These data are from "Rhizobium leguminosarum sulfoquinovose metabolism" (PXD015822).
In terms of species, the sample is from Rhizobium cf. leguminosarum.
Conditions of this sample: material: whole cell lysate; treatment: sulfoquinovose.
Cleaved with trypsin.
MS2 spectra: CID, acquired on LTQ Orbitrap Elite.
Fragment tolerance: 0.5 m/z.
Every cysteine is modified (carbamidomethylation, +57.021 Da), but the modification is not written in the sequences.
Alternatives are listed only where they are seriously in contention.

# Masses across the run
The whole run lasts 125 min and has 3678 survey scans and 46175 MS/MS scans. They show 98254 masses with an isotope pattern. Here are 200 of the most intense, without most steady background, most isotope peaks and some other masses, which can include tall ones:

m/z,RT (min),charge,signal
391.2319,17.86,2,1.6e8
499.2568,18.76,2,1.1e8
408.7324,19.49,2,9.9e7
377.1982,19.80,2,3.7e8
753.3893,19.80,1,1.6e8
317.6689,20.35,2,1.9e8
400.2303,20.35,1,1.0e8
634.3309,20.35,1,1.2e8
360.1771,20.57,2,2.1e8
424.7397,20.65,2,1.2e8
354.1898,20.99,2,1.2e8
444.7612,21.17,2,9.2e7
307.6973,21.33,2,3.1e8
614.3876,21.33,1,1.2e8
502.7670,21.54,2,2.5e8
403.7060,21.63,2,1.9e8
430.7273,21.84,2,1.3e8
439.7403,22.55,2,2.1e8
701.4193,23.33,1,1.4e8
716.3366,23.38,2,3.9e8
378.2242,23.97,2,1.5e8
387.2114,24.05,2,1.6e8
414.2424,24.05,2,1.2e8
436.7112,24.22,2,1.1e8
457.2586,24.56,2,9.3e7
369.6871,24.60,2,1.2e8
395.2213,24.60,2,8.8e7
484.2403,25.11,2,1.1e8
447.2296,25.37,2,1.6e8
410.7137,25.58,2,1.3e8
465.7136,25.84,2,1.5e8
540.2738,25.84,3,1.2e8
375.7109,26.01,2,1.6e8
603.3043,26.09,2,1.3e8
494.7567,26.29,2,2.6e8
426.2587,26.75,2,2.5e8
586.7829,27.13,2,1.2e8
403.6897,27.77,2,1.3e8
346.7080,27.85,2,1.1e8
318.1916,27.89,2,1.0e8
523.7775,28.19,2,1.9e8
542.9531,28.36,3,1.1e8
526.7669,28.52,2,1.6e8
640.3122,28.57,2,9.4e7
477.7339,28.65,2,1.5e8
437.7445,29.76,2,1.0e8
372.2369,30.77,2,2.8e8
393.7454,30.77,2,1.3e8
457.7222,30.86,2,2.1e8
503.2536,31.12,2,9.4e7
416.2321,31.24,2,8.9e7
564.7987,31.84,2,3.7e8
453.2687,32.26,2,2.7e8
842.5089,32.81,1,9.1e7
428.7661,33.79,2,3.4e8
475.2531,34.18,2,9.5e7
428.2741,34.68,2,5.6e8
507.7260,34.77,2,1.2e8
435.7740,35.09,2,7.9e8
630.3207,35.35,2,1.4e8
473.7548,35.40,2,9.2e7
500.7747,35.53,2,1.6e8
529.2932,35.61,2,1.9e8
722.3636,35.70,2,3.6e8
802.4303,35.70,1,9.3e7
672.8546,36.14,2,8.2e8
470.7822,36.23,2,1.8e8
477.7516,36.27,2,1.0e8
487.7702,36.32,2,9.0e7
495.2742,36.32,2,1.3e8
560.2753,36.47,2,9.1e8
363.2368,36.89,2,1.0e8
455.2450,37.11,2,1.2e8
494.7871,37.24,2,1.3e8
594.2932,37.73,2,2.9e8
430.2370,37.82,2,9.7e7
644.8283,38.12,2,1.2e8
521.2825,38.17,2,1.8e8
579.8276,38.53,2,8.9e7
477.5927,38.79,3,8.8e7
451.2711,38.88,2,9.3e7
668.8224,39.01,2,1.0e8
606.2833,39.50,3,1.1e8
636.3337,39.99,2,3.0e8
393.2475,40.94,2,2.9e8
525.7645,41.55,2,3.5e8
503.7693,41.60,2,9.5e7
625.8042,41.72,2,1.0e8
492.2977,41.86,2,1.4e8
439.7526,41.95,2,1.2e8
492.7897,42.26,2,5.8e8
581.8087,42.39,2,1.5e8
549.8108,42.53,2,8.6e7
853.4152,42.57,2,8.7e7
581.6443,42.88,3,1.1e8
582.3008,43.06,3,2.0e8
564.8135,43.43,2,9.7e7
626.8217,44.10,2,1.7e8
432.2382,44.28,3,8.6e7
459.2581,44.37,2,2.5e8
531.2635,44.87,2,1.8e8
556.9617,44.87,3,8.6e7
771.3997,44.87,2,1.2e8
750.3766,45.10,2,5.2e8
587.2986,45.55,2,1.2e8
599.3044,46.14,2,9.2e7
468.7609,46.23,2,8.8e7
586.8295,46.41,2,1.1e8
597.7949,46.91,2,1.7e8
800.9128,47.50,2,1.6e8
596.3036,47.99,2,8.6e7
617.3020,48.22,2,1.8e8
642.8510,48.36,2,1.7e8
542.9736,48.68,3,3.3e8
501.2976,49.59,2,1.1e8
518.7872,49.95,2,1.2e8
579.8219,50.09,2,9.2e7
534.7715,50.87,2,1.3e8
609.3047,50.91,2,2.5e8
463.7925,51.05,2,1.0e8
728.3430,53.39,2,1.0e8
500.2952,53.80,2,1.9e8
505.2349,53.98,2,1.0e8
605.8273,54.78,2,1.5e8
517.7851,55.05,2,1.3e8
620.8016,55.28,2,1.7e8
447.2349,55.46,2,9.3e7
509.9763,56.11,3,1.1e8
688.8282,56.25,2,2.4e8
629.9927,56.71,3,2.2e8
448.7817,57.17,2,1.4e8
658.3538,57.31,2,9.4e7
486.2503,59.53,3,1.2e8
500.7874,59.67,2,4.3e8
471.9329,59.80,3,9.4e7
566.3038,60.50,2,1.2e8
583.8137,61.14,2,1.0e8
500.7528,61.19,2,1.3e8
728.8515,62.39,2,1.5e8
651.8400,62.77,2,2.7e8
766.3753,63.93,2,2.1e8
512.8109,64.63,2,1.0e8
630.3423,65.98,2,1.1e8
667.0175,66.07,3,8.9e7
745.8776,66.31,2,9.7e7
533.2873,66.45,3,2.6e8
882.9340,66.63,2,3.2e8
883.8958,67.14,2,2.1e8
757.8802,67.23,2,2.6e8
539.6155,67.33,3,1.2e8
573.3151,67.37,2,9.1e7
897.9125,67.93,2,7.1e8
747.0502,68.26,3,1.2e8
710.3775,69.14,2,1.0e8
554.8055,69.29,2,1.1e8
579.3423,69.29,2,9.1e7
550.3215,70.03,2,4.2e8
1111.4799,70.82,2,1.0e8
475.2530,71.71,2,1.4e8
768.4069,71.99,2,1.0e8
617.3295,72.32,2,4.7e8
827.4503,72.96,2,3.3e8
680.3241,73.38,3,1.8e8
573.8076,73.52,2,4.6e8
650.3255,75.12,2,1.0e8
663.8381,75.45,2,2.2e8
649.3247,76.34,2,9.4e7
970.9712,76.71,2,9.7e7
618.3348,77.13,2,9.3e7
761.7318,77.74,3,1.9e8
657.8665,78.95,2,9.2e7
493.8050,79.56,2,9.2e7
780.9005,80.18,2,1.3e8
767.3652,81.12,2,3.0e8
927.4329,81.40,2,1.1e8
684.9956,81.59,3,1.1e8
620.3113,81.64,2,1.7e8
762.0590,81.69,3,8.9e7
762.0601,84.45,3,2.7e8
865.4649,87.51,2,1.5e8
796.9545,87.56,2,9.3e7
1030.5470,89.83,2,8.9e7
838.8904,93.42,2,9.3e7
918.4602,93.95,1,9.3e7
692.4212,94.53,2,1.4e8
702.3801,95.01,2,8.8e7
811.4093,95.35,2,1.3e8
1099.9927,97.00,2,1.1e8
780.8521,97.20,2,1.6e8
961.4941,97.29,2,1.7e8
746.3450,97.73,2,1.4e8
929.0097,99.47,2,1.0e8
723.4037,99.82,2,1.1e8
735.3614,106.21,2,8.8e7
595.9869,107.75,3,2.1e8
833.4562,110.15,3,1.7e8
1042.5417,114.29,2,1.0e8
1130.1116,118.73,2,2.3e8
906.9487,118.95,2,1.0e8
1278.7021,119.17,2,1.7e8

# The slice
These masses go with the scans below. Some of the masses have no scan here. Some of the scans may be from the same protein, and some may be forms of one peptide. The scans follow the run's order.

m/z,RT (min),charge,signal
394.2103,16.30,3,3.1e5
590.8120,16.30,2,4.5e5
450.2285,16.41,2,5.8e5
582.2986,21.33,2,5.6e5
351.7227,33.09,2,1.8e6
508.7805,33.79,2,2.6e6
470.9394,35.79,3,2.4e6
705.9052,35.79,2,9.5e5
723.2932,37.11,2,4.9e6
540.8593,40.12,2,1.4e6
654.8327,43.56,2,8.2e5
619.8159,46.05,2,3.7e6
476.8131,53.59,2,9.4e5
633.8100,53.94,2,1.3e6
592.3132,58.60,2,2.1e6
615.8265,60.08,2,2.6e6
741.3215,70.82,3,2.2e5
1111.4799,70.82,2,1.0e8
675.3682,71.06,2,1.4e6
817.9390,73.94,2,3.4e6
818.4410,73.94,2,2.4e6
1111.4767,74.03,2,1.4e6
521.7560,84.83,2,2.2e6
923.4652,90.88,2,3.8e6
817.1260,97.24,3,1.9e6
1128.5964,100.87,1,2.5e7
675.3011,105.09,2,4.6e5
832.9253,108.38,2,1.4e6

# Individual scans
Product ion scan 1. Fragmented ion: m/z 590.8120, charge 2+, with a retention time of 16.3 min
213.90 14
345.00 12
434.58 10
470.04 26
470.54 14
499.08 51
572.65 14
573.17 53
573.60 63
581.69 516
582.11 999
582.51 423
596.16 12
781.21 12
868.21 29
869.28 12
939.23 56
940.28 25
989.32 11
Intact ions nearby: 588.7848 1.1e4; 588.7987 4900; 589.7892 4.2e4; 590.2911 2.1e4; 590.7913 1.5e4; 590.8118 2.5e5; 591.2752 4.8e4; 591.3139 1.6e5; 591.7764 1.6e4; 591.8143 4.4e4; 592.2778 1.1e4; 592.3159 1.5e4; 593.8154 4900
Best candidate: QIASGQNHAVR
Confidence: 99%
From: Murein L,D-transpeptidase (HLI17_17075, A0A7Y2R6D5, Rhizobium laguerreae)
Peak labels:
ion	m/z
y3	345.00
y9++	470.04
p-H2O++	582.11
y8	868.21
y8 isotope	869.28
y9	939.23
y9 isotope	940.28
b10-NH3	989.32

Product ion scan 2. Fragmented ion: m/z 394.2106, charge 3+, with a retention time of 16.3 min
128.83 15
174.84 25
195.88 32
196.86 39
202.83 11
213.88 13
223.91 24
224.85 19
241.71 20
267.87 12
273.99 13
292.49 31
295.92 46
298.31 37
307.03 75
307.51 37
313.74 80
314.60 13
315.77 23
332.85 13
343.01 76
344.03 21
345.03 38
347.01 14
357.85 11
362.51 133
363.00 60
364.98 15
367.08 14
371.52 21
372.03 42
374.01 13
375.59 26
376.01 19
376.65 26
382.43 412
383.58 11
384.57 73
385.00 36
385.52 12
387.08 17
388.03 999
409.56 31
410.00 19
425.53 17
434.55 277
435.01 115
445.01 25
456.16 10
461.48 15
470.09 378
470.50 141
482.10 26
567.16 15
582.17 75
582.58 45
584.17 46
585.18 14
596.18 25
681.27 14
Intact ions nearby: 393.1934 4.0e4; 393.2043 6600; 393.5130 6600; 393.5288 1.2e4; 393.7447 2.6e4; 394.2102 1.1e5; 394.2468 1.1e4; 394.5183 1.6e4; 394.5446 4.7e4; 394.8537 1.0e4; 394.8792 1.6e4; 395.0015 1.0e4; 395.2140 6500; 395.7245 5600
Best candidate: QIASGQNHAVR
Confidence: 99%
From: Murein L,D-transpeptidase (HLI17_17075, A0A7Y2R6D5, Rhizobium laguerreae)
Peak labels:
ion	m/z
y6++	362.51
p-H2O+++	388.03
y8++	434.55
y9++	470.09
y5	596.18

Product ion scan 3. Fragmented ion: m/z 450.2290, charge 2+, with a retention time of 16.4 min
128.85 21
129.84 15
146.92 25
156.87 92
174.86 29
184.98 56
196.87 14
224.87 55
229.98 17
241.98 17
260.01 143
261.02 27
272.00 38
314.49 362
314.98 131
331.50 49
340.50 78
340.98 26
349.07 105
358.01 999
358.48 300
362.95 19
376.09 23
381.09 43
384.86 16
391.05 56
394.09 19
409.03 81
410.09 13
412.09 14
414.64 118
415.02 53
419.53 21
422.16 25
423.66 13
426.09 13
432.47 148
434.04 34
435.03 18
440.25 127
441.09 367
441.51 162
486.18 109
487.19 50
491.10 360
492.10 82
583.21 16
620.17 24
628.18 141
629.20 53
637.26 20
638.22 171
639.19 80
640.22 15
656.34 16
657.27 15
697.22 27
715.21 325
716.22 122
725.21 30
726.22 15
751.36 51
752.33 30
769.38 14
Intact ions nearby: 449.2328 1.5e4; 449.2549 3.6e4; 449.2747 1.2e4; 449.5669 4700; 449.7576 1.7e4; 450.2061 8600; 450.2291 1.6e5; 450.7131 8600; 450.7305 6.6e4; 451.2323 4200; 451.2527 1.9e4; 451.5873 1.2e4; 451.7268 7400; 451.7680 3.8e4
Best candidate: ALSHGCVR
Confidence: 99%
From: Murein L,D-transpeptidase (HLI17_17075, A0A7Y2R6D5, Rhizobium laguerreae)
Peak labels:
ion	m/z
y1	174.86
b2	184.98
b3	272.00
y5++	314.49
y6-H2O++	349.07
y6++	358.01
a4	381.09
b4-H2O	391.05
b4	409.03
b4 isotope	410.09
y7++	414.64
y3	434.04
p-H2O++	441.09
y4	491.10
y4 isotope	492.10
y5	628.18
y5 isotope	629.20
y6	715.21
y6 isotope	716.22
b7	725.21
b7 isotope	726.22

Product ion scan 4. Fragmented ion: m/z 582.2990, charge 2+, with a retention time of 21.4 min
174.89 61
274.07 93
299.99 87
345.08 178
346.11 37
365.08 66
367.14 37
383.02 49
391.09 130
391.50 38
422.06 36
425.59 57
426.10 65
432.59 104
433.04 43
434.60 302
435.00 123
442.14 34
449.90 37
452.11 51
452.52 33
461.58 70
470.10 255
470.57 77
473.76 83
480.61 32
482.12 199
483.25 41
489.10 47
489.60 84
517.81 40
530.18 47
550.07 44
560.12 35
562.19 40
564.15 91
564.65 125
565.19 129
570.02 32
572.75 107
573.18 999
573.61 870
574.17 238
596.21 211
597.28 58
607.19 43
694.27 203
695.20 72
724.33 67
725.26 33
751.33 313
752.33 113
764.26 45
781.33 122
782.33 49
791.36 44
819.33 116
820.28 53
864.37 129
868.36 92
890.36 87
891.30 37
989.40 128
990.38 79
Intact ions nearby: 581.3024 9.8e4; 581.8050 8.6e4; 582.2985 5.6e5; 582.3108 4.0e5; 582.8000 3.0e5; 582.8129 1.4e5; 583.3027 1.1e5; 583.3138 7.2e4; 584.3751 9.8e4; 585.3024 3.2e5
Against scan 1, this peptide measures about 17.03 Da lighter. Shared peaks include that scan's y3, y8 and y9++.
Best candidate: (pyro)-QIASGQNHAVR
Confidence: 99%
From: Murein L,D-transpeptidase (HLI17_17075, A0A7Y2R6D5, Rhizobium laguerreae)
Peak labels:
ion	m/z
y1	174.89
y2	274.07
y3	345.08
b4-H2O	365.08
b4	383.02
y7++	391.09
b5-H2O	422.06
y8++	434.60
y9++	470.10
y4	482.12
y4 isotope	483.25
p-H2O++	573.18
y5	596.21
y5 isotope	597.28
y6	724.33
y6 isotope	725.26
y7-NH3	764.26
y7	781.33
y7 isotope	782.33
b8	819.33
b8 isotope	820.28
y8	868.36
b9	890.36
b9 isotope	891.30
b10	989.40
b10 isotope	990.38

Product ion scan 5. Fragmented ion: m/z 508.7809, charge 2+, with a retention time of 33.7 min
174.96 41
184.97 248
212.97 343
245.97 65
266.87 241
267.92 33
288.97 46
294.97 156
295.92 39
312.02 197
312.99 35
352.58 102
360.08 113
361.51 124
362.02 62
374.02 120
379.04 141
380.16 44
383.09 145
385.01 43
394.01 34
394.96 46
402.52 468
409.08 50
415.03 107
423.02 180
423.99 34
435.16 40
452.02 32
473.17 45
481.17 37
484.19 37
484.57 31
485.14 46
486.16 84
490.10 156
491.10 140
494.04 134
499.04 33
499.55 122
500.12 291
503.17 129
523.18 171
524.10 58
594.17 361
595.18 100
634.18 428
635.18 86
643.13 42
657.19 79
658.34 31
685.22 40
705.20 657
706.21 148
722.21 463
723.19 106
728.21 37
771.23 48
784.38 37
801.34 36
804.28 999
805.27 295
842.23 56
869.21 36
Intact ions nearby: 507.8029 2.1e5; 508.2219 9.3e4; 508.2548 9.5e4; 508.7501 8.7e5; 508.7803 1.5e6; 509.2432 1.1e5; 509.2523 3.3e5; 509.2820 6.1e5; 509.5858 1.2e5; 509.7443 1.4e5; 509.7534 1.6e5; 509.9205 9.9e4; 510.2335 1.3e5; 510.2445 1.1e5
Best candidate: LVVAMEQAR
Confidence: 99%
From: Murein L,D-transpeptidase (HLI17_17075, A0A7Y2R6D5, Rhizobium laguerreae)
Peak labels:
ion	m/z
y1	174.96
a2	184.97
b2	212.97
y2	245.97
b3	312.02
y3	374.02
b4	383.09
y7++	402.52
y4-H2O	485.14
a5 or y4-NH3	486.16
p-H2O++	499.55
y4	503.17
y5	634.18
y5 isotope	635.18
b6	643.13
y6	705.20
y6 isotope	706.21
b7	771.23
y7	804.28
y7 isotope	805.27
b8	842.23

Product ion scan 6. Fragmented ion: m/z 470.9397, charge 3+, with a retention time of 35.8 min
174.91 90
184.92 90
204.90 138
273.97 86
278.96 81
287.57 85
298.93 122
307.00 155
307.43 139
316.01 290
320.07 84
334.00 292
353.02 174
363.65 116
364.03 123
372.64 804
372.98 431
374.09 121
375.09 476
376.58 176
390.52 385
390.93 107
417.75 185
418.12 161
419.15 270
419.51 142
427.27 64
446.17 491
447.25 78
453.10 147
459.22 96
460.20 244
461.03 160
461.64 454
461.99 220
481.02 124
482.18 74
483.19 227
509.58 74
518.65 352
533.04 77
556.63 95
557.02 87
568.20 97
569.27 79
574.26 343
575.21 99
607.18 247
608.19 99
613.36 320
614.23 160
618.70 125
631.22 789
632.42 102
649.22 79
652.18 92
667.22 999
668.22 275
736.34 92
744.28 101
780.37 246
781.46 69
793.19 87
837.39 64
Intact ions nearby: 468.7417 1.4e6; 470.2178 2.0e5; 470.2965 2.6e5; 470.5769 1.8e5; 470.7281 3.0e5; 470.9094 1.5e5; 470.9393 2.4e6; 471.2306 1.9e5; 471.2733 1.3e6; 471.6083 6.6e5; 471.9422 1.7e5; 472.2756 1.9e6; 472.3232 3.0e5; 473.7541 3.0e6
Best candidate: GLKPDGVIGQATVR
Confidence: 99%
From: Murein L,D-transpeptidase (HLI17_17075, A0A7Y2R6D5, Rhizobium laguerreae)
Peak labels:
ion	m/z
y1	174.91
y2	273.97
y5++	287.57
b7++	334.00
y7++	372.64
y3	375.09
b8++	390.52
b9++	419.15
y4	446.17
y4 isotope	447.25
b10++ or a5	483.19
b11++	518.65
y11++	556.63
b6	568.20
y5	574.26
y5 isotope	575.21
b13++	618.70
y6	631.22
y6 isotope	632.42
b7-H2O	649.22
b7	667.22
b7 isotope	668.22
y7	744.28
b8	780.37
b8 isotope	781.46
b9	837.39

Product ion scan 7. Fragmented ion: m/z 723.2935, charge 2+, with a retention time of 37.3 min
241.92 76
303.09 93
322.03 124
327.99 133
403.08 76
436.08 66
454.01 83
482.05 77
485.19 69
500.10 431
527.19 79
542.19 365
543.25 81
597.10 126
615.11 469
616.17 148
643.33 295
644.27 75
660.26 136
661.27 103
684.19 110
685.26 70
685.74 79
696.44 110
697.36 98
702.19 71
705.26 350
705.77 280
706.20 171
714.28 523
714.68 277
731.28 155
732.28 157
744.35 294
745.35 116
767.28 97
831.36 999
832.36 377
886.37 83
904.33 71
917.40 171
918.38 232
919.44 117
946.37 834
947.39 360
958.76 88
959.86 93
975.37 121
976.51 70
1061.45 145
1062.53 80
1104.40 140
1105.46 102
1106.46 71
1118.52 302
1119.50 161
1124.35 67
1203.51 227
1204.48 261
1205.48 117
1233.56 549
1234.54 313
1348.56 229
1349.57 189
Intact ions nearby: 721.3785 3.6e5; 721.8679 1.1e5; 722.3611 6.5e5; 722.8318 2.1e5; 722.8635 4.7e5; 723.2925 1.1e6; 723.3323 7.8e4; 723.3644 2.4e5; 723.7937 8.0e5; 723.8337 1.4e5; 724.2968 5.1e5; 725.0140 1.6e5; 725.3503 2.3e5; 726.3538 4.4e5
Best candidate: PDDGDDSTTGYFR
Confidence: 99%
From: Porin (HLI17_25835, A0A7Y2R9J2, Rhizobium laguerreae)
Peak labels:
ion	m/z
y2	322.03
b3	327.99
b5-H2O	482.05
y3	485.19
b5	500.10
y4	542.19
y4 isotope	543.25
b6-H2O	597.10
b6	615.11
b6 isotope	616.17
y5	643.33
y5 isotope	644.27
b7-H2O	684.19
b7	702.19
p-H2O++	714.28
y6	744.35
y6 isotope	745.35
y7	831.36
y7 isotope	832.36
b9-H2O	886.37
b9	904.33
y8	946.37
y8 isotope	947.39
y9	1061.45
y9 isotope	1062.53
y10	1118.52
y10 isotope	1119.50
b11	1124.35
y11	1233.56
y11 isotope	1234.54
y12	1348.56
y12 isotope	1349.57

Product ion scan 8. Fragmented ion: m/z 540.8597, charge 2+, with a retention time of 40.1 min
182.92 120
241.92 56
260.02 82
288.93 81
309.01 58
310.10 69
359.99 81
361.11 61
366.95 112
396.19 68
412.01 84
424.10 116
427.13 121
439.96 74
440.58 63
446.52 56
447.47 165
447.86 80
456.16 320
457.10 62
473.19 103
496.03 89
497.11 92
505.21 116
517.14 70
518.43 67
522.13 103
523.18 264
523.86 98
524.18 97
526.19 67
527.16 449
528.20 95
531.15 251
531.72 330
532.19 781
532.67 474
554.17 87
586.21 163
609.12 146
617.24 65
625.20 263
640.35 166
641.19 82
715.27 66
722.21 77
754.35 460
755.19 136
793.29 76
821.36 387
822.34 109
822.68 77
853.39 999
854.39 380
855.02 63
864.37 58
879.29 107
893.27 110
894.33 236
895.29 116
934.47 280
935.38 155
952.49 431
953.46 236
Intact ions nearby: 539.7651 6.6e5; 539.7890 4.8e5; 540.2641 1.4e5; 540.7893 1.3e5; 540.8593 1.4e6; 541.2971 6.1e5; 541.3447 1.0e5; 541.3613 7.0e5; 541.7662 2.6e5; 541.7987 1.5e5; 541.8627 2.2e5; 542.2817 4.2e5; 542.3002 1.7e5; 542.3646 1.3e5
Best candidate: KVVNLAPVLK
Confidence: 99%
From: Murein L,D-transpeptidase (HLI17_17075, A0A7Y2R6D5, Rhizobium laguerreae)
Peak labels:
ion	m/z
y2	260.02
b3-H2O	309.01
b3-NH3	310.10
b4-NH3	424.10
y8++	427.13
y4	456.16
y4 isotope	457.10
a5	526.19
y5	527.16
y5 isotope	528.20
p-H2O++	532.19
p-NH3++	532.67
b5	554.17
b6	625.20
y6	640.35
y6 isotope	641.19
b7	722.21
y7	754.35
y7 isotope	755.19
a8	793.29
b8	821.36
b8 isotope	822.34
y8	853.39
y8 isotope	854.39
b9	934.47
b9 isotope	935.38
y9	952.49
y9 isotope	953.46

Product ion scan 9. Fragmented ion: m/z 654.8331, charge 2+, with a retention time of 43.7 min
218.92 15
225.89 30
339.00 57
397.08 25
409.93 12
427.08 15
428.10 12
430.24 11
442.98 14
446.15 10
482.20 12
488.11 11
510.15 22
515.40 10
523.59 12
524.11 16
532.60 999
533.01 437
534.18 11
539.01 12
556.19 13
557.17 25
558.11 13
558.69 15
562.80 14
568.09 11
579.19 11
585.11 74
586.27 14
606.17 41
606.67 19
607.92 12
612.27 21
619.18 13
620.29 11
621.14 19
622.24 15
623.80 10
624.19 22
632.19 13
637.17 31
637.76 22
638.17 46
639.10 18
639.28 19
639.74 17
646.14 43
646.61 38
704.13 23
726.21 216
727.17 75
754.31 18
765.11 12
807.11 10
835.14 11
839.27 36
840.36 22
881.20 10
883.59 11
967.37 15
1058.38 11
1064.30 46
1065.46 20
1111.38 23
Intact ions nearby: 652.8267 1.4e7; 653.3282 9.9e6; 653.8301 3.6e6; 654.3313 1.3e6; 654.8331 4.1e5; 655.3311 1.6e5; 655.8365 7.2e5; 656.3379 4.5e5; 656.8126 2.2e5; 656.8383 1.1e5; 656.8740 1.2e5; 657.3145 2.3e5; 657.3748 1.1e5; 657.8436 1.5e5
Best candidate: unassigned

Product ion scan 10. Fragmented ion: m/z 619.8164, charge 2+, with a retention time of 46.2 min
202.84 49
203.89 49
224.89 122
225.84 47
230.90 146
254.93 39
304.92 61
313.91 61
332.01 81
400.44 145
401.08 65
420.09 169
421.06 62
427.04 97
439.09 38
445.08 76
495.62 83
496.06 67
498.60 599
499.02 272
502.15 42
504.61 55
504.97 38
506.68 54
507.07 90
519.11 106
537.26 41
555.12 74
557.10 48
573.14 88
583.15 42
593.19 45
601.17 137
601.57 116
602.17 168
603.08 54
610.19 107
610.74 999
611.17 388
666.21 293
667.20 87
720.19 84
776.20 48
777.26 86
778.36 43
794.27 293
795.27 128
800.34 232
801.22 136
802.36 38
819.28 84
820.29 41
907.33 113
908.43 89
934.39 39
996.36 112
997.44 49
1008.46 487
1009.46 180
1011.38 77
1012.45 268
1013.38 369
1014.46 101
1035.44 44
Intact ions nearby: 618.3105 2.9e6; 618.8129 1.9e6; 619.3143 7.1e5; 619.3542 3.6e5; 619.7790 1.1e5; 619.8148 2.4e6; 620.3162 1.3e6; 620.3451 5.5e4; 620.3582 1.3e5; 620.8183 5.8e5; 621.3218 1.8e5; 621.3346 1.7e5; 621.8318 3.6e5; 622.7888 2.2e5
Best candidate: TETLQFVDTGK
Confidence: 99%
From: Murein L,D-transpeptidase (HLI17_17075, A0A7Y2R6D5, Rhizobium laguerreae)
Peak labels:
ion	m/z
b2	230.90
y3	304.92
b3	332.01
y4	420.09
y4 isotope	421.06
b4-H2O	427.04
b4	445.08
y5-NH3	502.15
y9++	504.61
y5	519.11
b5-H2O	555.12
b5	573.14
p-H2O++	610.74
y6	666.21
y6 isotope	667.20
b6	720.19
y7-H2O	776.20
y7-NH3	777.26
y7-NH3 isotope	778.36
y7	794.27
y7 isotope	795.27
b7	819.28
b7 isotope	820.29
y8	907.33
b8	934.39
y9	1008.46
y9 isotope	1009.46
b9	1035.44

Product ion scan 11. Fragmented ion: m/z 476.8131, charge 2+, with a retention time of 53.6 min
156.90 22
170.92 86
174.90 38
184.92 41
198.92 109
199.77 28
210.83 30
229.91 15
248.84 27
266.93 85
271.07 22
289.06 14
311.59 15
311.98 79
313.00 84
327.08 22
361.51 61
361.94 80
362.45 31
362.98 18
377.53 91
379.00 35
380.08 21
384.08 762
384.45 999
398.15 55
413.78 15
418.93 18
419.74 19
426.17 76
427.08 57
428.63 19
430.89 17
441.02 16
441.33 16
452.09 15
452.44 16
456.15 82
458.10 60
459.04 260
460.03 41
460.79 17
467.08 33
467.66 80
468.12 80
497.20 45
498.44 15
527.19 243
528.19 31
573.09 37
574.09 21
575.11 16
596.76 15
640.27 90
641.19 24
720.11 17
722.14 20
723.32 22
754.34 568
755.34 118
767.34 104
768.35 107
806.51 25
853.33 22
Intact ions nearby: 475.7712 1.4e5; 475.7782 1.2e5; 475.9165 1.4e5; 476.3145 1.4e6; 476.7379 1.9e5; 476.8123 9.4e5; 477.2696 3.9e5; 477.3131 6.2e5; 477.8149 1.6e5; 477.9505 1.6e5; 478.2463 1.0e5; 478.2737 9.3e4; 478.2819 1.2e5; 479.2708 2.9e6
Compared with scan 8, this peptide measures about 128.09 Da lighter. Shared peaks include that scan's y4, y5, y6, y7 and y8. Shifted by that mass: that scan's b5 to 426.17 (b4 here), b6 to 497.20 (b5 here), b9 to 806.51 (b8 here).
Best candidate: VVNLAPVLK
Confidence: 95%
From: Murein L,D-transpeptidase (HLI17_17075, A0A7Y2R6D5, Rhizobium laguerreae)
Peak labels:
ion	m/z
a2	170.92
b2	198.92
b3	313.00
y7++	377.53
a4	398.15
b4	426.17
y4	456.15
p-H2O++	467.66
b5	497.20
y5	527.19
y5 isotope	528.19
y6	640.27
y6 isotope	641.19
y7	754.34
y7 isotope	755.34
b8	806.51
y8	853.33

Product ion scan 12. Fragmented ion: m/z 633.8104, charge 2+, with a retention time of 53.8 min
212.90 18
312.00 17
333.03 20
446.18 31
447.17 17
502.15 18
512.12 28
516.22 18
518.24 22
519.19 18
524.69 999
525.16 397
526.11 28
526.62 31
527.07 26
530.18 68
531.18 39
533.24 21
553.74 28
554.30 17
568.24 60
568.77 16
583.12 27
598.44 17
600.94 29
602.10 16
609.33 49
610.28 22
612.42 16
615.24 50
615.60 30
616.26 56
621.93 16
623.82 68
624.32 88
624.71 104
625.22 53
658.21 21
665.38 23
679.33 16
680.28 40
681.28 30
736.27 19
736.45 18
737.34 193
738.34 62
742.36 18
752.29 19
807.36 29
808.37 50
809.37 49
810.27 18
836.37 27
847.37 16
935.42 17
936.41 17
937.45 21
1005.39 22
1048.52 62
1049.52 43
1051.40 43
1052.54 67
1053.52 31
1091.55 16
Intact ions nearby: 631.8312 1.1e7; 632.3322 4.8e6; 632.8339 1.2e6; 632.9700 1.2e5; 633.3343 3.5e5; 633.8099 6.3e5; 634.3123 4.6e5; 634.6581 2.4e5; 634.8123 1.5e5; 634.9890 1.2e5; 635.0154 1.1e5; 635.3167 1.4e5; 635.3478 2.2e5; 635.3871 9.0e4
Best candidate: MSPDVGAYIASR
Confidence: 99%
From: Murein L,D-transpeptidase (HLI17_17075, A0A7Y2R6D5, Rhizobium laguerreae)
Peak labels:
ion	m/z
y4	446.18
b5-H2O	512.12
y10++	524.69
b5	530.18
y11++	568.24
y5	609.33
y5 isotope	610.28
p-H2O++	624.71
b7	658.21
y6	680.28
y7	737.34
y7 isotope	738.34
y8	836.37
b10	1005.39
y10	1048.52
y10 isotope	1049.52

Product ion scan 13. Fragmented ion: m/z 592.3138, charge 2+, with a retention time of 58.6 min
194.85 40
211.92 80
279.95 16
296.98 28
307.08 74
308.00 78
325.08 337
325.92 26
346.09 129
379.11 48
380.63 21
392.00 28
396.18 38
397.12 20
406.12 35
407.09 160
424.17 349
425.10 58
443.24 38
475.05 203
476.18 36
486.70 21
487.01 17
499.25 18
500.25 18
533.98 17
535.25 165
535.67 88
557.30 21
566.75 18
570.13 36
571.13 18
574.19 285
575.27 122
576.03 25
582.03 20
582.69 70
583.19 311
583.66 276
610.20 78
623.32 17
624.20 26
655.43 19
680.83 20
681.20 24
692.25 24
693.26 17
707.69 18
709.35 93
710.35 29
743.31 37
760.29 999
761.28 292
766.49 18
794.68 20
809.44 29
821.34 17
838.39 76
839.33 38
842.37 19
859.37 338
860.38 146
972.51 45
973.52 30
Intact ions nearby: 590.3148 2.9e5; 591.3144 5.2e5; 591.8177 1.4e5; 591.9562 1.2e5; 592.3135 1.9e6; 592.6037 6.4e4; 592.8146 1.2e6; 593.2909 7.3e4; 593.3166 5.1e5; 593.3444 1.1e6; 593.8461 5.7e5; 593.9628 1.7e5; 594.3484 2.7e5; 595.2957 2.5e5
Best candidate: NPLVWVEGNR
Confidence: 99%
From: Murein L,D-transpeptidase (HLI17_17075, A0A7Y2R6D5, Rhizobium laguerreae)
Peak labels:
ion	m/z
b2	211.92
b3-H2O	307.08
b3-NH3	308.00
b3	325.08
y3	346.09
y6++	380.63
a4	396.18
b4-H2O	406.12
b4-NH3	407.09
b4	424.17
b4 isotope	425.10
y4	475.05
y4 isotope	476.18
y8++	486.70
y9++	535.25
y5	574.19
y5 isotope	575.27
p-H2O++	583.19
b5	610.20
b6-NH3	692.25
b6	709.35
b6 isotope	710.35
y6-NH3	743.31
y6	760.29
y6 isotope	761.28
b7	838.39
b7 isotope	839.33
y7	859.37
y7 isotope	860.38
y8	972.51
y8 isotope	973.52

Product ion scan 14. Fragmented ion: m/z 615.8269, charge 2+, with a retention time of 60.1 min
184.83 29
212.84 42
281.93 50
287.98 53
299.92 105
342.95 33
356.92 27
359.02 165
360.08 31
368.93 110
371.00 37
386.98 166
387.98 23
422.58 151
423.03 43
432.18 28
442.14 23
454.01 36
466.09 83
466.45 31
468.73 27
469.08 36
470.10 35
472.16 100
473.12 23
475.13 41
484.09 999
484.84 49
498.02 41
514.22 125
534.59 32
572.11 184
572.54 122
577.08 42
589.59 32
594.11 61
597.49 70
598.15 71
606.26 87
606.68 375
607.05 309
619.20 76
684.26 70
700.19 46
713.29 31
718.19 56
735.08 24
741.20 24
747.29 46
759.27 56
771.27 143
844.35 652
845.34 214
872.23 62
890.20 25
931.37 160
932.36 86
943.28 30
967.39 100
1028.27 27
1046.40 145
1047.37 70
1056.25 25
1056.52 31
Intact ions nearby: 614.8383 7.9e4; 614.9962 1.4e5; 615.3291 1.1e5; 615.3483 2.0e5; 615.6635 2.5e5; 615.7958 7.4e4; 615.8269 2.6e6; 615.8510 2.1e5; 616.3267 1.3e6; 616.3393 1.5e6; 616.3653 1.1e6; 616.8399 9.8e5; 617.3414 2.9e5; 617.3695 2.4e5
Best candidate: SPDSPQFLALR
Confidence: 99%
From: Murein L,D-transpeptidase (HLI17_17075, A0A7Y2R6D5, Rhizobium laguerreae)
Peak labels:
ion	m/z
b3-H2O	281.93
y2	287.98
b3	299.92
y3 or a4	359.02
b4-H2O	368.93
b4	386.98
b4 isotope	387.98
y7++	422.58
b5-H2O or y8++	466.09
y4	472.16
y4 isotope	473.12
b5	484.09
y10++	572.11
b6-H2O	594.11
p-H2O++	606.68
y5	619.20
b7-H2O	741.20
y6	747.29
b7	759.27
y7	844.35
y7 isotope	845.34
b8	872.23
y8	931.37
y8 isotope	932.36
b9	943.28
y9	1046.40
y9 isotope	1047.37
b10	1056.52

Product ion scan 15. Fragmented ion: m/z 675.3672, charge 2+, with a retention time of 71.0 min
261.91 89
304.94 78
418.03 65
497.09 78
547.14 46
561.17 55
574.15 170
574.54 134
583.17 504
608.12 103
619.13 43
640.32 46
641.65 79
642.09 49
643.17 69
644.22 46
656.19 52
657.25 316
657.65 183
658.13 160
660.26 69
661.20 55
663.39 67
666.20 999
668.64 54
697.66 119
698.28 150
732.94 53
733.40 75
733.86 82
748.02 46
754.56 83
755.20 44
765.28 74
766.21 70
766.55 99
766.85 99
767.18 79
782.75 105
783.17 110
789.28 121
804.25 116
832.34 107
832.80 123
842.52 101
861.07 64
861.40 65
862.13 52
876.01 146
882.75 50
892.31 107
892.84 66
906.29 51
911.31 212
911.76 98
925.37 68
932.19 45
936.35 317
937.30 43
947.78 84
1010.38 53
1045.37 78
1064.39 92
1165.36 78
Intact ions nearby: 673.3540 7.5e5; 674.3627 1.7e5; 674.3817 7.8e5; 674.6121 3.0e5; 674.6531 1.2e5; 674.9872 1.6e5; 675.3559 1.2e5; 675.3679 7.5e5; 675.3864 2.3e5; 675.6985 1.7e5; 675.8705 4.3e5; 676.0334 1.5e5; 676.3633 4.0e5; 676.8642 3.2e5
Best candidate: ALTQFELELSAK
Confidence: 99%
From: Murein L,D-transpeptidase (HLI17_17075, A0A7Y2R6D5, Rhizobium laguerreae)
Peak labels:
ion	m/z
y3	304.94
y4	418.03
y5	547.14
b5	561.17
y10++	583.17
y6-NH3	643.17
y6	660.26
p-H2O++	666.20
y7	789.28
b8	932.19
y8	936.35
y8 isotope	937.30
b9	1045.37
y9	1064.39
y10	1165.36

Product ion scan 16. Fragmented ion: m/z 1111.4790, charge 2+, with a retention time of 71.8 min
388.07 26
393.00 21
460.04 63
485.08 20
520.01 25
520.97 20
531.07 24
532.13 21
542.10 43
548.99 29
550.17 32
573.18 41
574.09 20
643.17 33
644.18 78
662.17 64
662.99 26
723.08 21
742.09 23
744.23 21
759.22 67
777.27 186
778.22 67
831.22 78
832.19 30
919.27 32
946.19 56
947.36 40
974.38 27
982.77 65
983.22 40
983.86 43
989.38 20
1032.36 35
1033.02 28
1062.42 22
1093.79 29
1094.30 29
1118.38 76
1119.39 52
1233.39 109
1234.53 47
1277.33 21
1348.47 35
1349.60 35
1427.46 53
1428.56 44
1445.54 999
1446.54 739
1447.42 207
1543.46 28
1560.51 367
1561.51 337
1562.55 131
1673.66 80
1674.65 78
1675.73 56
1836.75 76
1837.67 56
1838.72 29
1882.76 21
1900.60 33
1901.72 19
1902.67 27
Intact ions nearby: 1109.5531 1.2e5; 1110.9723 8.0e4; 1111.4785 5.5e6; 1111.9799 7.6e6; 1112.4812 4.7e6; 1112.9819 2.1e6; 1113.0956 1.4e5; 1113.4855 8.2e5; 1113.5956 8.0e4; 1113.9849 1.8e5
Against scan 7, this peptide measures about 776.37 Da heavier. Shared peaks include scan 7's y4, y5, y6, y7, y8, y10, y11 and y12. Shifted by that mass: that scan's b11 to 1900.60 (b18 here).
Best candidate: ASVQYLDPDDGDDSTTGYFR
Confidence: 98%
From: Porin (HLI17_25835, A0A7Y2R9J2, Rhizobium laguerreae)
Peak labels:
ion	m/z
y3	485.08
b5-H2O	531.07
y4	542.10
b5	548.99
y5	643.17
b6-H2O	644.18
b6	662.17
b6 isotope	662.99
y6	744.23
b7-H2O	759.22
b7	777.27
b7 isotope	778.22
y7	831.22
y7 isotope	832.19
y8	946.19
y8 isotope	947.36
y17++	982.77
b9	989.38
y18++	1032.36
y10	1118.38
y10 isotope	1119.39
y11	1233.39
y11 isotope	1234.53
y12	1348.47
y12 isotope	1349.60
y13-H2O	1427.46
y13	1445.54
y13 isotope	1446.54
y14-NH3	1543.46
y14	1560.51
y14 isotope	1561.51
y15	1673.66
y15 isotope	1674.65
y16	1836.75
y16 isotope	1837.67
b18-H2O	1882.76
b18	1900.60
b18 isotope	1901.72

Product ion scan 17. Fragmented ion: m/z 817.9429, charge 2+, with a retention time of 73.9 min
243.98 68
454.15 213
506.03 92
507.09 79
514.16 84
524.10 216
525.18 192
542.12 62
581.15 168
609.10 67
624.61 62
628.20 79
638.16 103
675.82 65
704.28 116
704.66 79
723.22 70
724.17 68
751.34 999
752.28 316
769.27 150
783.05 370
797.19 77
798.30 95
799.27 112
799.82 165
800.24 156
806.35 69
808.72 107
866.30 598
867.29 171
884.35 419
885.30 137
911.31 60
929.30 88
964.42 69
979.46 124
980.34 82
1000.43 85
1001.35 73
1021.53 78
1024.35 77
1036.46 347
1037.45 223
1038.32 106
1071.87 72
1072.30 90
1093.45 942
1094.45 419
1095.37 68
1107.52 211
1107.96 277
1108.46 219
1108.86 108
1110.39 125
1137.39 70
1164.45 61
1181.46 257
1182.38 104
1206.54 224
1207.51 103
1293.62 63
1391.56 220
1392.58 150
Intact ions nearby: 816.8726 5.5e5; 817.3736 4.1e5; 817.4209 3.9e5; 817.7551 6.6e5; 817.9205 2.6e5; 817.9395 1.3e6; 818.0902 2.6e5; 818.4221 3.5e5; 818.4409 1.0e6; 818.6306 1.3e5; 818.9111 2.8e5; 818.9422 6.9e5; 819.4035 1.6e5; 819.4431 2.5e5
Best candidate: GAVGGSLGGLDPEAPLPK
Confidence: 80%
Close rivals: GGIGGSLGGLDPEAPLPK (5%)
Peak labels, taking the likeliest candidate:
ion	m/z
y2	243.98
y4	454.15
a7	514.16
b7-H2O	524.10
y5	525.18
b7	542.12
b8-H2O	581.15
a9	628.20
b9-H2O	638.16
y14++	675.82
y15++	704.28
y7	751.34
y7 isotope	752.28
b10	769.27
p-H2O++	808.72
y8	866.30
y8 isotope	867.29
b11	884.35
b11 isotope	885.30
y9	979.46
y9 isotope	980.34
y10	1036.46
y10 isotope	1037.45
y11	1093.45
y11 isotope	1094.45
b13	1110.39
b14-NH3	1164.45
b14	1181.46
b14 isotope	1182.38
y12	1206.54
y12 isotope	1207.51
y13	1293.62
b16	1391.56
b16 isotope	1392.58

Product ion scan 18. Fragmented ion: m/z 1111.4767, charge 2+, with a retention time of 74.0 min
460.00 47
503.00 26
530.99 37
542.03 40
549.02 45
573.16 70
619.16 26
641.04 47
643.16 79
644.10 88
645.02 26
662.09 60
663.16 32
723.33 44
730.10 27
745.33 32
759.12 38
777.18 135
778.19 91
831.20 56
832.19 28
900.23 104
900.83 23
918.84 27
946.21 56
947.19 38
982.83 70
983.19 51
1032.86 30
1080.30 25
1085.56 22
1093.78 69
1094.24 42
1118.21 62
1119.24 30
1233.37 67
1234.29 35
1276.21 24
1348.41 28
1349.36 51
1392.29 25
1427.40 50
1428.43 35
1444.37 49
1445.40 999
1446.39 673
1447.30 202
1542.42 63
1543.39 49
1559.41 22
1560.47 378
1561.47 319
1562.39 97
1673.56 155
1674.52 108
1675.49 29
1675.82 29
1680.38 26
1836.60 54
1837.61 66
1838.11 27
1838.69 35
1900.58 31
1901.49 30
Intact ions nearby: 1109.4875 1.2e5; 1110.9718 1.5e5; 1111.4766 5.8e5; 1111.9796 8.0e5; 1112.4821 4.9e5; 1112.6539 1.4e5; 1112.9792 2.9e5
The same precursor as scan 16, but 2 min later. The peaks in common include that scan's y10, y11, y12, y13, y14, y15, y16 and y17++.
Best candidate: ASVQYLDPDDGDDSTTGYFR
Confidence: 80%
Close rivals: ASVQYLDPDDGDDTTSGYFR (15%)
From: Porin (HLI17_25835, A0A7Y2R9J2, Rhizobium laguerreae), if the peptide is right
Peak labels, taking the likeliest candidate:
ion	m/z
b5-H2O	530.99
y4	542.03
b5	549.02
y5	643.16
b6-H2O	644.10
b6-H2O isotope	645.02
b6	662.09
b6 isotope	663.16
b7-H2O	759.12
b7	777.18
y7	831.20
y7 isotope	832.19
y16++	918.84
y8	946.21
y8 isotope	947.19
y17++	982.83
y10	1118.21
y10 isotope	1119.24
y11	1233.37
y11 isotope	1234.29
b12	1276.21
y12	1348.41
y13-H2O	1427.40
y13	1445.40
y13 isotope	1446.39
y14-H2O	1542.42
y14	1560.47
y14 isotope	1561.47
y15	1673.56
y15 isotope	1674.52
b16	1680.38
y16	1836.60
y16 isotope	1837.61
b18	1900.58
b18 isotope	1901.49

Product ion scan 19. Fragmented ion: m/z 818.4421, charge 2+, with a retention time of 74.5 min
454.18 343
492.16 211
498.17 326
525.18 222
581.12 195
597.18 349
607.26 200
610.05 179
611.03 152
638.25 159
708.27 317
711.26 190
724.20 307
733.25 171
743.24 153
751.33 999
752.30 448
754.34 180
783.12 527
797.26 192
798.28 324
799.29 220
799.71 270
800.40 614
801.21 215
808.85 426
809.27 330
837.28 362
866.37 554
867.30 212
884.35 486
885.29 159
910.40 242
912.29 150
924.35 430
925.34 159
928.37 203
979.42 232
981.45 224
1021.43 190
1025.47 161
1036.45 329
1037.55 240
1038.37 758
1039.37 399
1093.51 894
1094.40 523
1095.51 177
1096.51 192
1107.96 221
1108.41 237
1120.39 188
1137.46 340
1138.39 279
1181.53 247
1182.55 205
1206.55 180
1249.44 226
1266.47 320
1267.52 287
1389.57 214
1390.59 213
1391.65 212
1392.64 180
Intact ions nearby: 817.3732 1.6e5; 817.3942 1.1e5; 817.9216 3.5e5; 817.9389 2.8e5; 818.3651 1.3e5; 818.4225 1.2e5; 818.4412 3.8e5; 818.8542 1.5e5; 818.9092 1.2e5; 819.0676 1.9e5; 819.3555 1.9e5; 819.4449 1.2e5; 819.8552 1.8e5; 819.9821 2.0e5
Best candidate: GGIGGSLGGLDPEAPLPK at M+1
Confidence: 60%
Close rivals: GAVGGSLGGLDPEAPLPK at M+1 (40%)
From: Murein L,D-transpeptidase (HLI17_17075, A0A7Y2R6D5, Rhizobium laguerreae), if the peptide is right
Peak labels, taking the likeliest candidate:
ion	m/z
y4	454.18
y5	525.18
b8-H2O	581.12
b9-H2O	638.25
y7	751.33
y7 isotope	752.30
p-H2O++	808.85
y8	866.37
y8 isotope	867.30
b11	884.35
b11 isotope	885.29
y9	979.42
b12	981.45
y10	1036.45
y10 isotope	1037.55
y11	1093.51
y11 isotope	1094.40
b14	1181.53
b14 isotope	1182.55
y12	1206.55

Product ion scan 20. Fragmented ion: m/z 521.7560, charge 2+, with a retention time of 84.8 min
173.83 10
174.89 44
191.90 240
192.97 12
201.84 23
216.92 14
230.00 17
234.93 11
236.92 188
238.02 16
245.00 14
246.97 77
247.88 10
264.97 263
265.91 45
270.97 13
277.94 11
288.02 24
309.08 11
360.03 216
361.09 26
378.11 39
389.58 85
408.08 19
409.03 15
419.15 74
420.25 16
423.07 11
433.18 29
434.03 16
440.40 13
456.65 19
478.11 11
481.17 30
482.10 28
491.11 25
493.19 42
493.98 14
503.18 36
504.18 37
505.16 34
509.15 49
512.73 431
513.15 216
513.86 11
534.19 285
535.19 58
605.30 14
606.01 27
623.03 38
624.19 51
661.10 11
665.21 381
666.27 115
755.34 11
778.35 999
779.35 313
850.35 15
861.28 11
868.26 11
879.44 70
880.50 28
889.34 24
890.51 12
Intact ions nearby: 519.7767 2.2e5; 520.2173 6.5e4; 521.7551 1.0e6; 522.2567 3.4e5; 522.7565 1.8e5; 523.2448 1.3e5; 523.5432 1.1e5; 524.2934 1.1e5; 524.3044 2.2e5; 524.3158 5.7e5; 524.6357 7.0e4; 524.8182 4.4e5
Best candidate: YTLMDMLR
Confidence: 99%
From: Murein L,D-transpeptidase (HLI17_17075, A0A7Y2R6D5, Rhizobium laguerreae)
Peak labels:
ion	m/z
y1	174.89
a2	236.92
b2-H2O	246.97
b2	264.97
y2	288.02
b3-H2O	360.03
b3	378.11
y6++	389.58
y3	419.15
y3 isotope	420.25
a4	481.17
b4-H2O	491.11
b4	509.15
p-H2O++	512.73
y4	534.19
y4 isotope	535.19
b5	624.19
y5	665.21
y5 isotope	666.27
y6	778.35
y6 isotope	779.35
y7	879.44
y7 isotope	880.50

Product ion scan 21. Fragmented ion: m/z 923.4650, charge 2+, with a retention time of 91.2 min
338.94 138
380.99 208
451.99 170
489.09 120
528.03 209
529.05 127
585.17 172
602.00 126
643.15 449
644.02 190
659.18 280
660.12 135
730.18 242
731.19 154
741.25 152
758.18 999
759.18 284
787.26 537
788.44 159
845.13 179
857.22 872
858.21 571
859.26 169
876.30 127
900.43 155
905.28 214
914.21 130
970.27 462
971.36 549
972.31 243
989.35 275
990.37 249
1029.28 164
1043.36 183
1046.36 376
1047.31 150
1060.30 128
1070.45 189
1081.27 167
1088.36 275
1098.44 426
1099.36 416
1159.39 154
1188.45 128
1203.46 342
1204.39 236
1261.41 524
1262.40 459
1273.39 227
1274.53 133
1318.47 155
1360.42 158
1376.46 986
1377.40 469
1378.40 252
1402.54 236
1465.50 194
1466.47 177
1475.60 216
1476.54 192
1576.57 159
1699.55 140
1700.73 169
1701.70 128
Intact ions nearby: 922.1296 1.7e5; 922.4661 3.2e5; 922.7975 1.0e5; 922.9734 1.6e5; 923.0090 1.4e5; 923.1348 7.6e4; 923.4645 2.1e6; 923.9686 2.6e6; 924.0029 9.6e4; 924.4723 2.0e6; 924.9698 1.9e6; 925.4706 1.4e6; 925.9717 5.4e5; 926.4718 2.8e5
Best candidate: VGLTVDYQIVDN(deam)FYAK
Confidence: 95%
From: Porin (HLI17_25835, A0A7Y2R9J2, Rhizobium laguerreae)
Peak labels:
ion	m/z
y3	380.99
y4	528.03
b6	585.17
y5	643.15
y5 isotope	644.02
b7-H2O	730.18
y6	758.18
y6 isotope	759.18
y7	857.22
y7 isotope	858.21
b8	876.30
p-H2O++	914.21
y8	970.27
b9-H2O	971.36
b9	989.35
b10-H2O	1070.45
b10	1088.36
y9	1098.44
b11	1203.46
b11 isotope	1204.39
y10	1261.41
y10 isotope	1262.40
b12	1318.47
y11	1376.46
y11 isotope	1377.40
b13	1465.50
b13 isotope	1466.47
y12	1475.60
y12 isotope	1476.54
y13	1576.57
b15	1699.55
b15 isotope	1700.73

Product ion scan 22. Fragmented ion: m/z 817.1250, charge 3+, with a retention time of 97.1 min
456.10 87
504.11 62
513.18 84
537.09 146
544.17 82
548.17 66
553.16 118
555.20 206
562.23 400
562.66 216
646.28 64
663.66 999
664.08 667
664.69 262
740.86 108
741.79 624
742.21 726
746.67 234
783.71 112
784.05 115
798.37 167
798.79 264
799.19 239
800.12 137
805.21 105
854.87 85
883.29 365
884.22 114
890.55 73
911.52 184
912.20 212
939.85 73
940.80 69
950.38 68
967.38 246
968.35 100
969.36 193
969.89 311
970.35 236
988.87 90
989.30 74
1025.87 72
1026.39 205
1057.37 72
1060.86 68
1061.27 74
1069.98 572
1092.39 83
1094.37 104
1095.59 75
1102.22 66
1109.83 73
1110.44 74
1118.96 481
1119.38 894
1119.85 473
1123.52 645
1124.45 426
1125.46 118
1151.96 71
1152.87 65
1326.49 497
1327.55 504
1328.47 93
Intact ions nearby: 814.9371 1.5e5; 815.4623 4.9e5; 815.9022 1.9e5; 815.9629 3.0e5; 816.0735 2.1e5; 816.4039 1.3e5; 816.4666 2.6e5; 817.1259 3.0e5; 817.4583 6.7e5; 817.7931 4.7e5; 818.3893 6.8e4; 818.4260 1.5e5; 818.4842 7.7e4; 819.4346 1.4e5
Best candidate: IVVSLDNLLRPGDSSPEIANIVK
Confidence: 99%
From: Murein L,D-transpeptidase (HLI17_17075, A0A7Y2R6D5, Rhizobium laguerreae)
Peak labels:
ion	m/z
y4-NH3	456.10
y5	544.17
b10++	562.23
y13++	663.66
y14++	742.21
b15++	784.05
y15++	798.79
y16++	854.87
y8	883.29
y8 isotope	884.22
y17++	912.20
b9-NH3	950.38
b9	967.38
b9 isotope	968.35
y18++	969.89
y9	970.35
b19++	988.87
y19++	1026.39
y10	1057.37
y20++	1069.98
y21++	1119.38
b10	1123.52
b10 isotope	1124.45
b22++	1151.96
y13	1326.49
y13 isotope	1327.55

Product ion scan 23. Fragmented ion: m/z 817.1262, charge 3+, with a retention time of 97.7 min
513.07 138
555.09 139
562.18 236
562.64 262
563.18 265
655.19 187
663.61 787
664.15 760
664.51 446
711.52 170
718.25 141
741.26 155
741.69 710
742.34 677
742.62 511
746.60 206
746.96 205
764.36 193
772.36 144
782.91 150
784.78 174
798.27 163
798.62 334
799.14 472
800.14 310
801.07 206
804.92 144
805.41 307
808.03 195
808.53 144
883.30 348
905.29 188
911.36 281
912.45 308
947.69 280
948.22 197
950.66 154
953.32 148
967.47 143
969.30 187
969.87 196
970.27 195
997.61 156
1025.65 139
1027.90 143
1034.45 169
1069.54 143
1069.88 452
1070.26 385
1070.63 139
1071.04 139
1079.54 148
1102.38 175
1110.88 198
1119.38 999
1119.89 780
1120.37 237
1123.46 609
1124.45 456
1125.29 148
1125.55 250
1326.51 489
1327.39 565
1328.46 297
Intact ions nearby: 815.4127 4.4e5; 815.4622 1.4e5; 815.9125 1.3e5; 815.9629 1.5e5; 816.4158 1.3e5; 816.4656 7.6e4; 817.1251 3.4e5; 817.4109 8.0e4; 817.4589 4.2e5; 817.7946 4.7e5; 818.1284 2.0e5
The same precursor as scan 22. Recurring here: scan 22's y9, y13, y13++, y15++, y17++, y18++, y20++ and y21++.
Best candidate: IVVSLDNLLRPGDSSPEIANIVK
Confidence: 99%
From: Murein L,D-transpeptidase (HLI17_17075, A0A7Y2R6D5, Rhizobium laguerreae)
Peak labels:
ion	m/z
b10++	562.18
y13++	663.61
b7	741.26
y14++	741.69
y21+++	746.60
y15++	798.62
y8	883.30
y17++	912.45
b18++ or y9-NH3	953.32
b9	967.47
y18++	969.87
y9	970.27
y20++	1069.88
b21++	1102.38
y21++	1119.38
b10	1123.46
b10 isotope	1124.45
y13	1326.51

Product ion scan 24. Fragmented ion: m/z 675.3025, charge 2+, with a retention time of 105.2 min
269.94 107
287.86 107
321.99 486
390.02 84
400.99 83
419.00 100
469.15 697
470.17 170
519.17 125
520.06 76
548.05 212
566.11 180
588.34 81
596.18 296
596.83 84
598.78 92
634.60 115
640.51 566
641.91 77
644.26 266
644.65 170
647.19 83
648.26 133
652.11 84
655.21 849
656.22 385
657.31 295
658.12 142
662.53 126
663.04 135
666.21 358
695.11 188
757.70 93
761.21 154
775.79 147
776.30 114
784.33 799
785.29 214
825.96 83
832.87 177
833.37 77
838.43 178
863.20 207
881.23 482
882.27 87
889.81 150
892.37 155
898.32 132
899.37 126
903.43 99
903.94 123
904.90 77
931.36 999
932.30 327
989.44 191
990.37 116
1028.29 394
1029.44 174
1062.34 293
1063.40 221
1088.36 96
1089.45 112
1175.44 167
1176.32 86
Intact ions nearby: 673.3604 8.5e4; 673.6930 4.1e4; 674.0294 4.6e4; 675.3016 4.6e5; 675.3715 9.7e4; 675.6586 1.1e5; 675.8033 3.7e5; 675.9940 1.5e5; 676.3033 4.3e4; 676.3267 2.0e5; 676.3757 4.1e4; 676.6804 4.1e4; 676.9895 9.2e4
Best candidate: GTEMFEWFFR
Confidence: 99%
From: Dihydrofolate reductase (GR257_35405, A0A7K3VV64, Rhizobium leguminosarum)
Peak labels:
ion	m/z
b3-H2O	269.94
b3	287.86
y2	321.99
b4-H2O	400.99
b4	419.00
y3	469.15
y3 isotope	470.17
b5-H2O	548.05
b5	566.11
y8++	596.18
y4	655.21
y4 isotope	656.22
p-H2O++	666.21
b6	695.11
y5	784.33
y5 isotope	785.29
b7-H2O	863.20
b7	881.23
b7 isotope	882.27
y6	931.36
y6 isotope	932.30
b8	1028.29
b8 isotope	1029.44
y7	1062.34
y7 isotope	1063.40
b9	1175.44
b9 isotope	1176.32

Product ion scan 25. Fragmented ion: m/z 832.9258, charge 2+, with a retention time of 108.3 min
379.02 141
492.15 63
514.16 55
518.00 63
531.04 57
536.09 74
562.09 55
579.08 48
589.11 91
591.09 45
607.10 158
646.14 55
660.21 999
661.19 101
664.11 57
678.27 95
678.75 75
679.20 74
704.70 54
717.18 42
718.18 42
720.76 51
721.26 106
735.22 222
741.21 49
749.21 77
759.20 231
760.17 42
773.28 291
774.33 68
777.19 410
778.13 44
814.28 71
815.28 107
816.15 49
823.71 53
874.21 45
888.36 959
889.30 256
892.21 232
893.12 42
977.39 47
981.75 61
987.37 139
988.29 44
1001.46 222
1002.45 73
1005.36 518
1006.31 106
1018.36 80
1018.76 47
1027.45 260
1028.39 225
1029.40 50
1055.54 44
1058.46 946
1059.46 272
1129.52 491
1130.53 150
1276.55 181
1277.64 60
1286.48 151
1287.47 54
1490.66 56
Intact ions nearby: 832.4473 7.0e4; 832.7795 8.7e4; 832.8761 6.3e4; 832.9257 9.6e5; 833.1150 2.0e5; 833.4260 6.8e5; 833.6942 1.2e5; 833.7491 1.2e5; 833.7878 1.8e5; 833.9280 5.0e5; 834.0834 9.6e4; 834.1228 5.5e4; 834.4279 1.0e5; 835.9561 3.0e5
Best candidate: GEAMFAGIDIPALGFR
Confidence: 50%
Close rivals: GEAMFAGIDLPALGFR (50%)
From: Dihydrofolate reductase (GR257_35405, A0A7K3VV64, Rhizobium leguminosarum)
Peak labels, taking the likeliest candidate:
ion	m/z
y3	379.02
y4	492.15
b5-H2O	518.00
b5	536.09
a6	579.08
b6-H2O	589.11
b6	607.10
b7-H2O	646.14
y6	660.21
y6 isotope	661.19
b7	664.11
a8	749.21
b8-H2O	759.20
b8-H2O isotope	760.17
y7	773.28
y7 isotope	774.33
b8	777.19
b8 isotope	778.13
b9-H2O	874.21
y8	888.36
y8 isotope	889.30
b9	892.21
b9 isotope	893.12
a10	977.39
b10-H2O	987.37
b10-H2O isotope	988.29
y9	1001.46
y9 isotope	1002.45
b10	1005.36
b10 isotope	1006.31
y10	1058.46
y10 isotope	1059.46
y11	1129.52
y11 isotope	1130.53
y12	1276.55
y12 isotope	1277.64
b13	1286.48
b13 isotope	1287.47
b15	1490.66

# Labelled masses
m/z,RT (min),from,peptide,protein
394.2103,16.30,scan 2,QIASGQNHAVR,"Murein L,D-transpeptidase (A0A7Y2R6D5)"
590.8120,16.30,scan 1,QIASGQNHAVR,"Murein L,D-transpeptidase (A0A7Y2R6D5)"
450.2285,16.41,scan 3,ALSHGCVR,"Murein L,D-transpeptidase (A0A7Y2R6D5)"
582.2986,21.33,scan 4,(pyro)-QIASGQNHAVR,"Murein L,D-transpeptidase (A0A7Y2R6D5)"
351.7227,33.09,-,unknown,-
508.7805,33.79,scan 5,LVVAMEQAR,"Murein L,D-transpeptidase (A0A7Y2R6D5)"
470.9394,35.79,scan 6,GLKPDGVIGQATVR,"Murein L,D-transpeptidase (A0A7Y2R6D5)"
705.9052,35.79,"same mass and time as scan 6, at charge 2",GLKPDGVIGQATVR,"Murein L,D-transpeptidase (A0A7Y2R6D5)"
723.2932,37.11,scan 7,PDDGDDSTTGYFR,Porin (A0A7Y2R9J2)
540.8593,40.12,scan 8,KVVNLAPVLK,"Murein L,D-transpeptidase (A0A7Y2R6D5)"
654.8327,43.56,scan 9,unknown,-
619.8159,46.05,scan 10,TETLQFVDTGK,"Murein L,D-transpeptidase (A0A7Y2R6D5)"
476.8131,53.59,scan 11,VVNLAPVLK,"Murein L,D-transpeptidase (A0A7Y2R6D5)"
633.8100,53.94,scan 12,MSPDVGAYIASR,"Murein L,D-transpeptidase (A0A7Y2R6D5)"
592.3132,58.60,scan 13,NPLVWVEGNR,"Murein L,D-transpeptidase (A0A7Y2R6D5)"
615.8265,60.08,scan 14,SPDSPQFLALR,"Murein L,D-transpeptidase (A0A7Y2R6D5)"
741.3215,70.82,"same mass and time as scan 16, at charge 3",ASVQYLDPDDGDDSTTGYFR,Porin (A0A7Y2R9J2)
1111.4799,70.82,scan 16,ASVQYLDPDDGDDSTTGYFR,Porin (A0A7Y2R9J2)
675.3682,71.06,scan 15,ALTQFELELSAK,"Murein L,D-transpeptidase (A0A7Y2R6D5)"
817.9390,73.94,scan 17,GAVGGSLGGLDPEAPLPK (uncertain),-
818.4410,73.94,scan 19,GGIGGSLGGLDPEAPLPK at M+1 (uncertain),"Murein L,D-transpeptidase (A0A7Y2R6D5), if the peptide is right"
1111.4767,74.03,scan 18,ASVQYLDPDDGDDSTTGYFR (uncertain),"Porin (A0A7Y2R9J2), if the peptide is right"
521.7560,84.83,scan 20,YTLMDMLR,"Murein L,D-transpeptidase (A0A7Y2R6D5)"
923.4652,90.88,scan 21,VGLTVDYQIVDN(deam)FYAK,Porin (A0A7Y2R9J2)
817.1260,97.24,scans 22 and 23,IVVSLDNLLRPGDSSPEIANIVK,"Murein L,D-transpeptidase (A0A7Y2R6D5)"
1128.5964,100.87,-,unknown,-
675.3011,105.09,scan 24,GTEMFEWFFR,Dihydrofolate reductase (A0A7K3VV64)
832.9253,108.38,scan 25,GEAMFAGIDIPALGFR (I or L uncertain),Dihydrofolate reductase (A0A7K3VV64)

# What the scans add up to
- Scans 1, 2, 3, 4, 5, 6, 8, 10, 11, 12, 13, 14, 15, 20, 22 and 23: 13 peptides of Murein L,D-transpeptidase (HLI17_17075, A0A7Y2R6D5, Rhizobium laguerreae). These scans cover residues 29-36, 88-98, 152-161, 206-217, 244-253, 257-279, 296-318, 361-374, 389-397, 548-555 and 577-587 of its 637 residues. Scan 19 may belong here too.
- Scans 7, 16 and 21: 3 peptides of Porin (HLI17_25835, A0A7Y2R9J2, Rhizobium laguerreae). These scans cover residues 300-335 of its 340 residues. Scan 18 may belong here too.
- Scans 24 and 25: 2 peptides of Dihydrofolate reductase (GR257_35405, A0A7K3VV64, Rhizobium leguminosarum). These scans cover residues 32-41 and 181-196 of its 213 residues.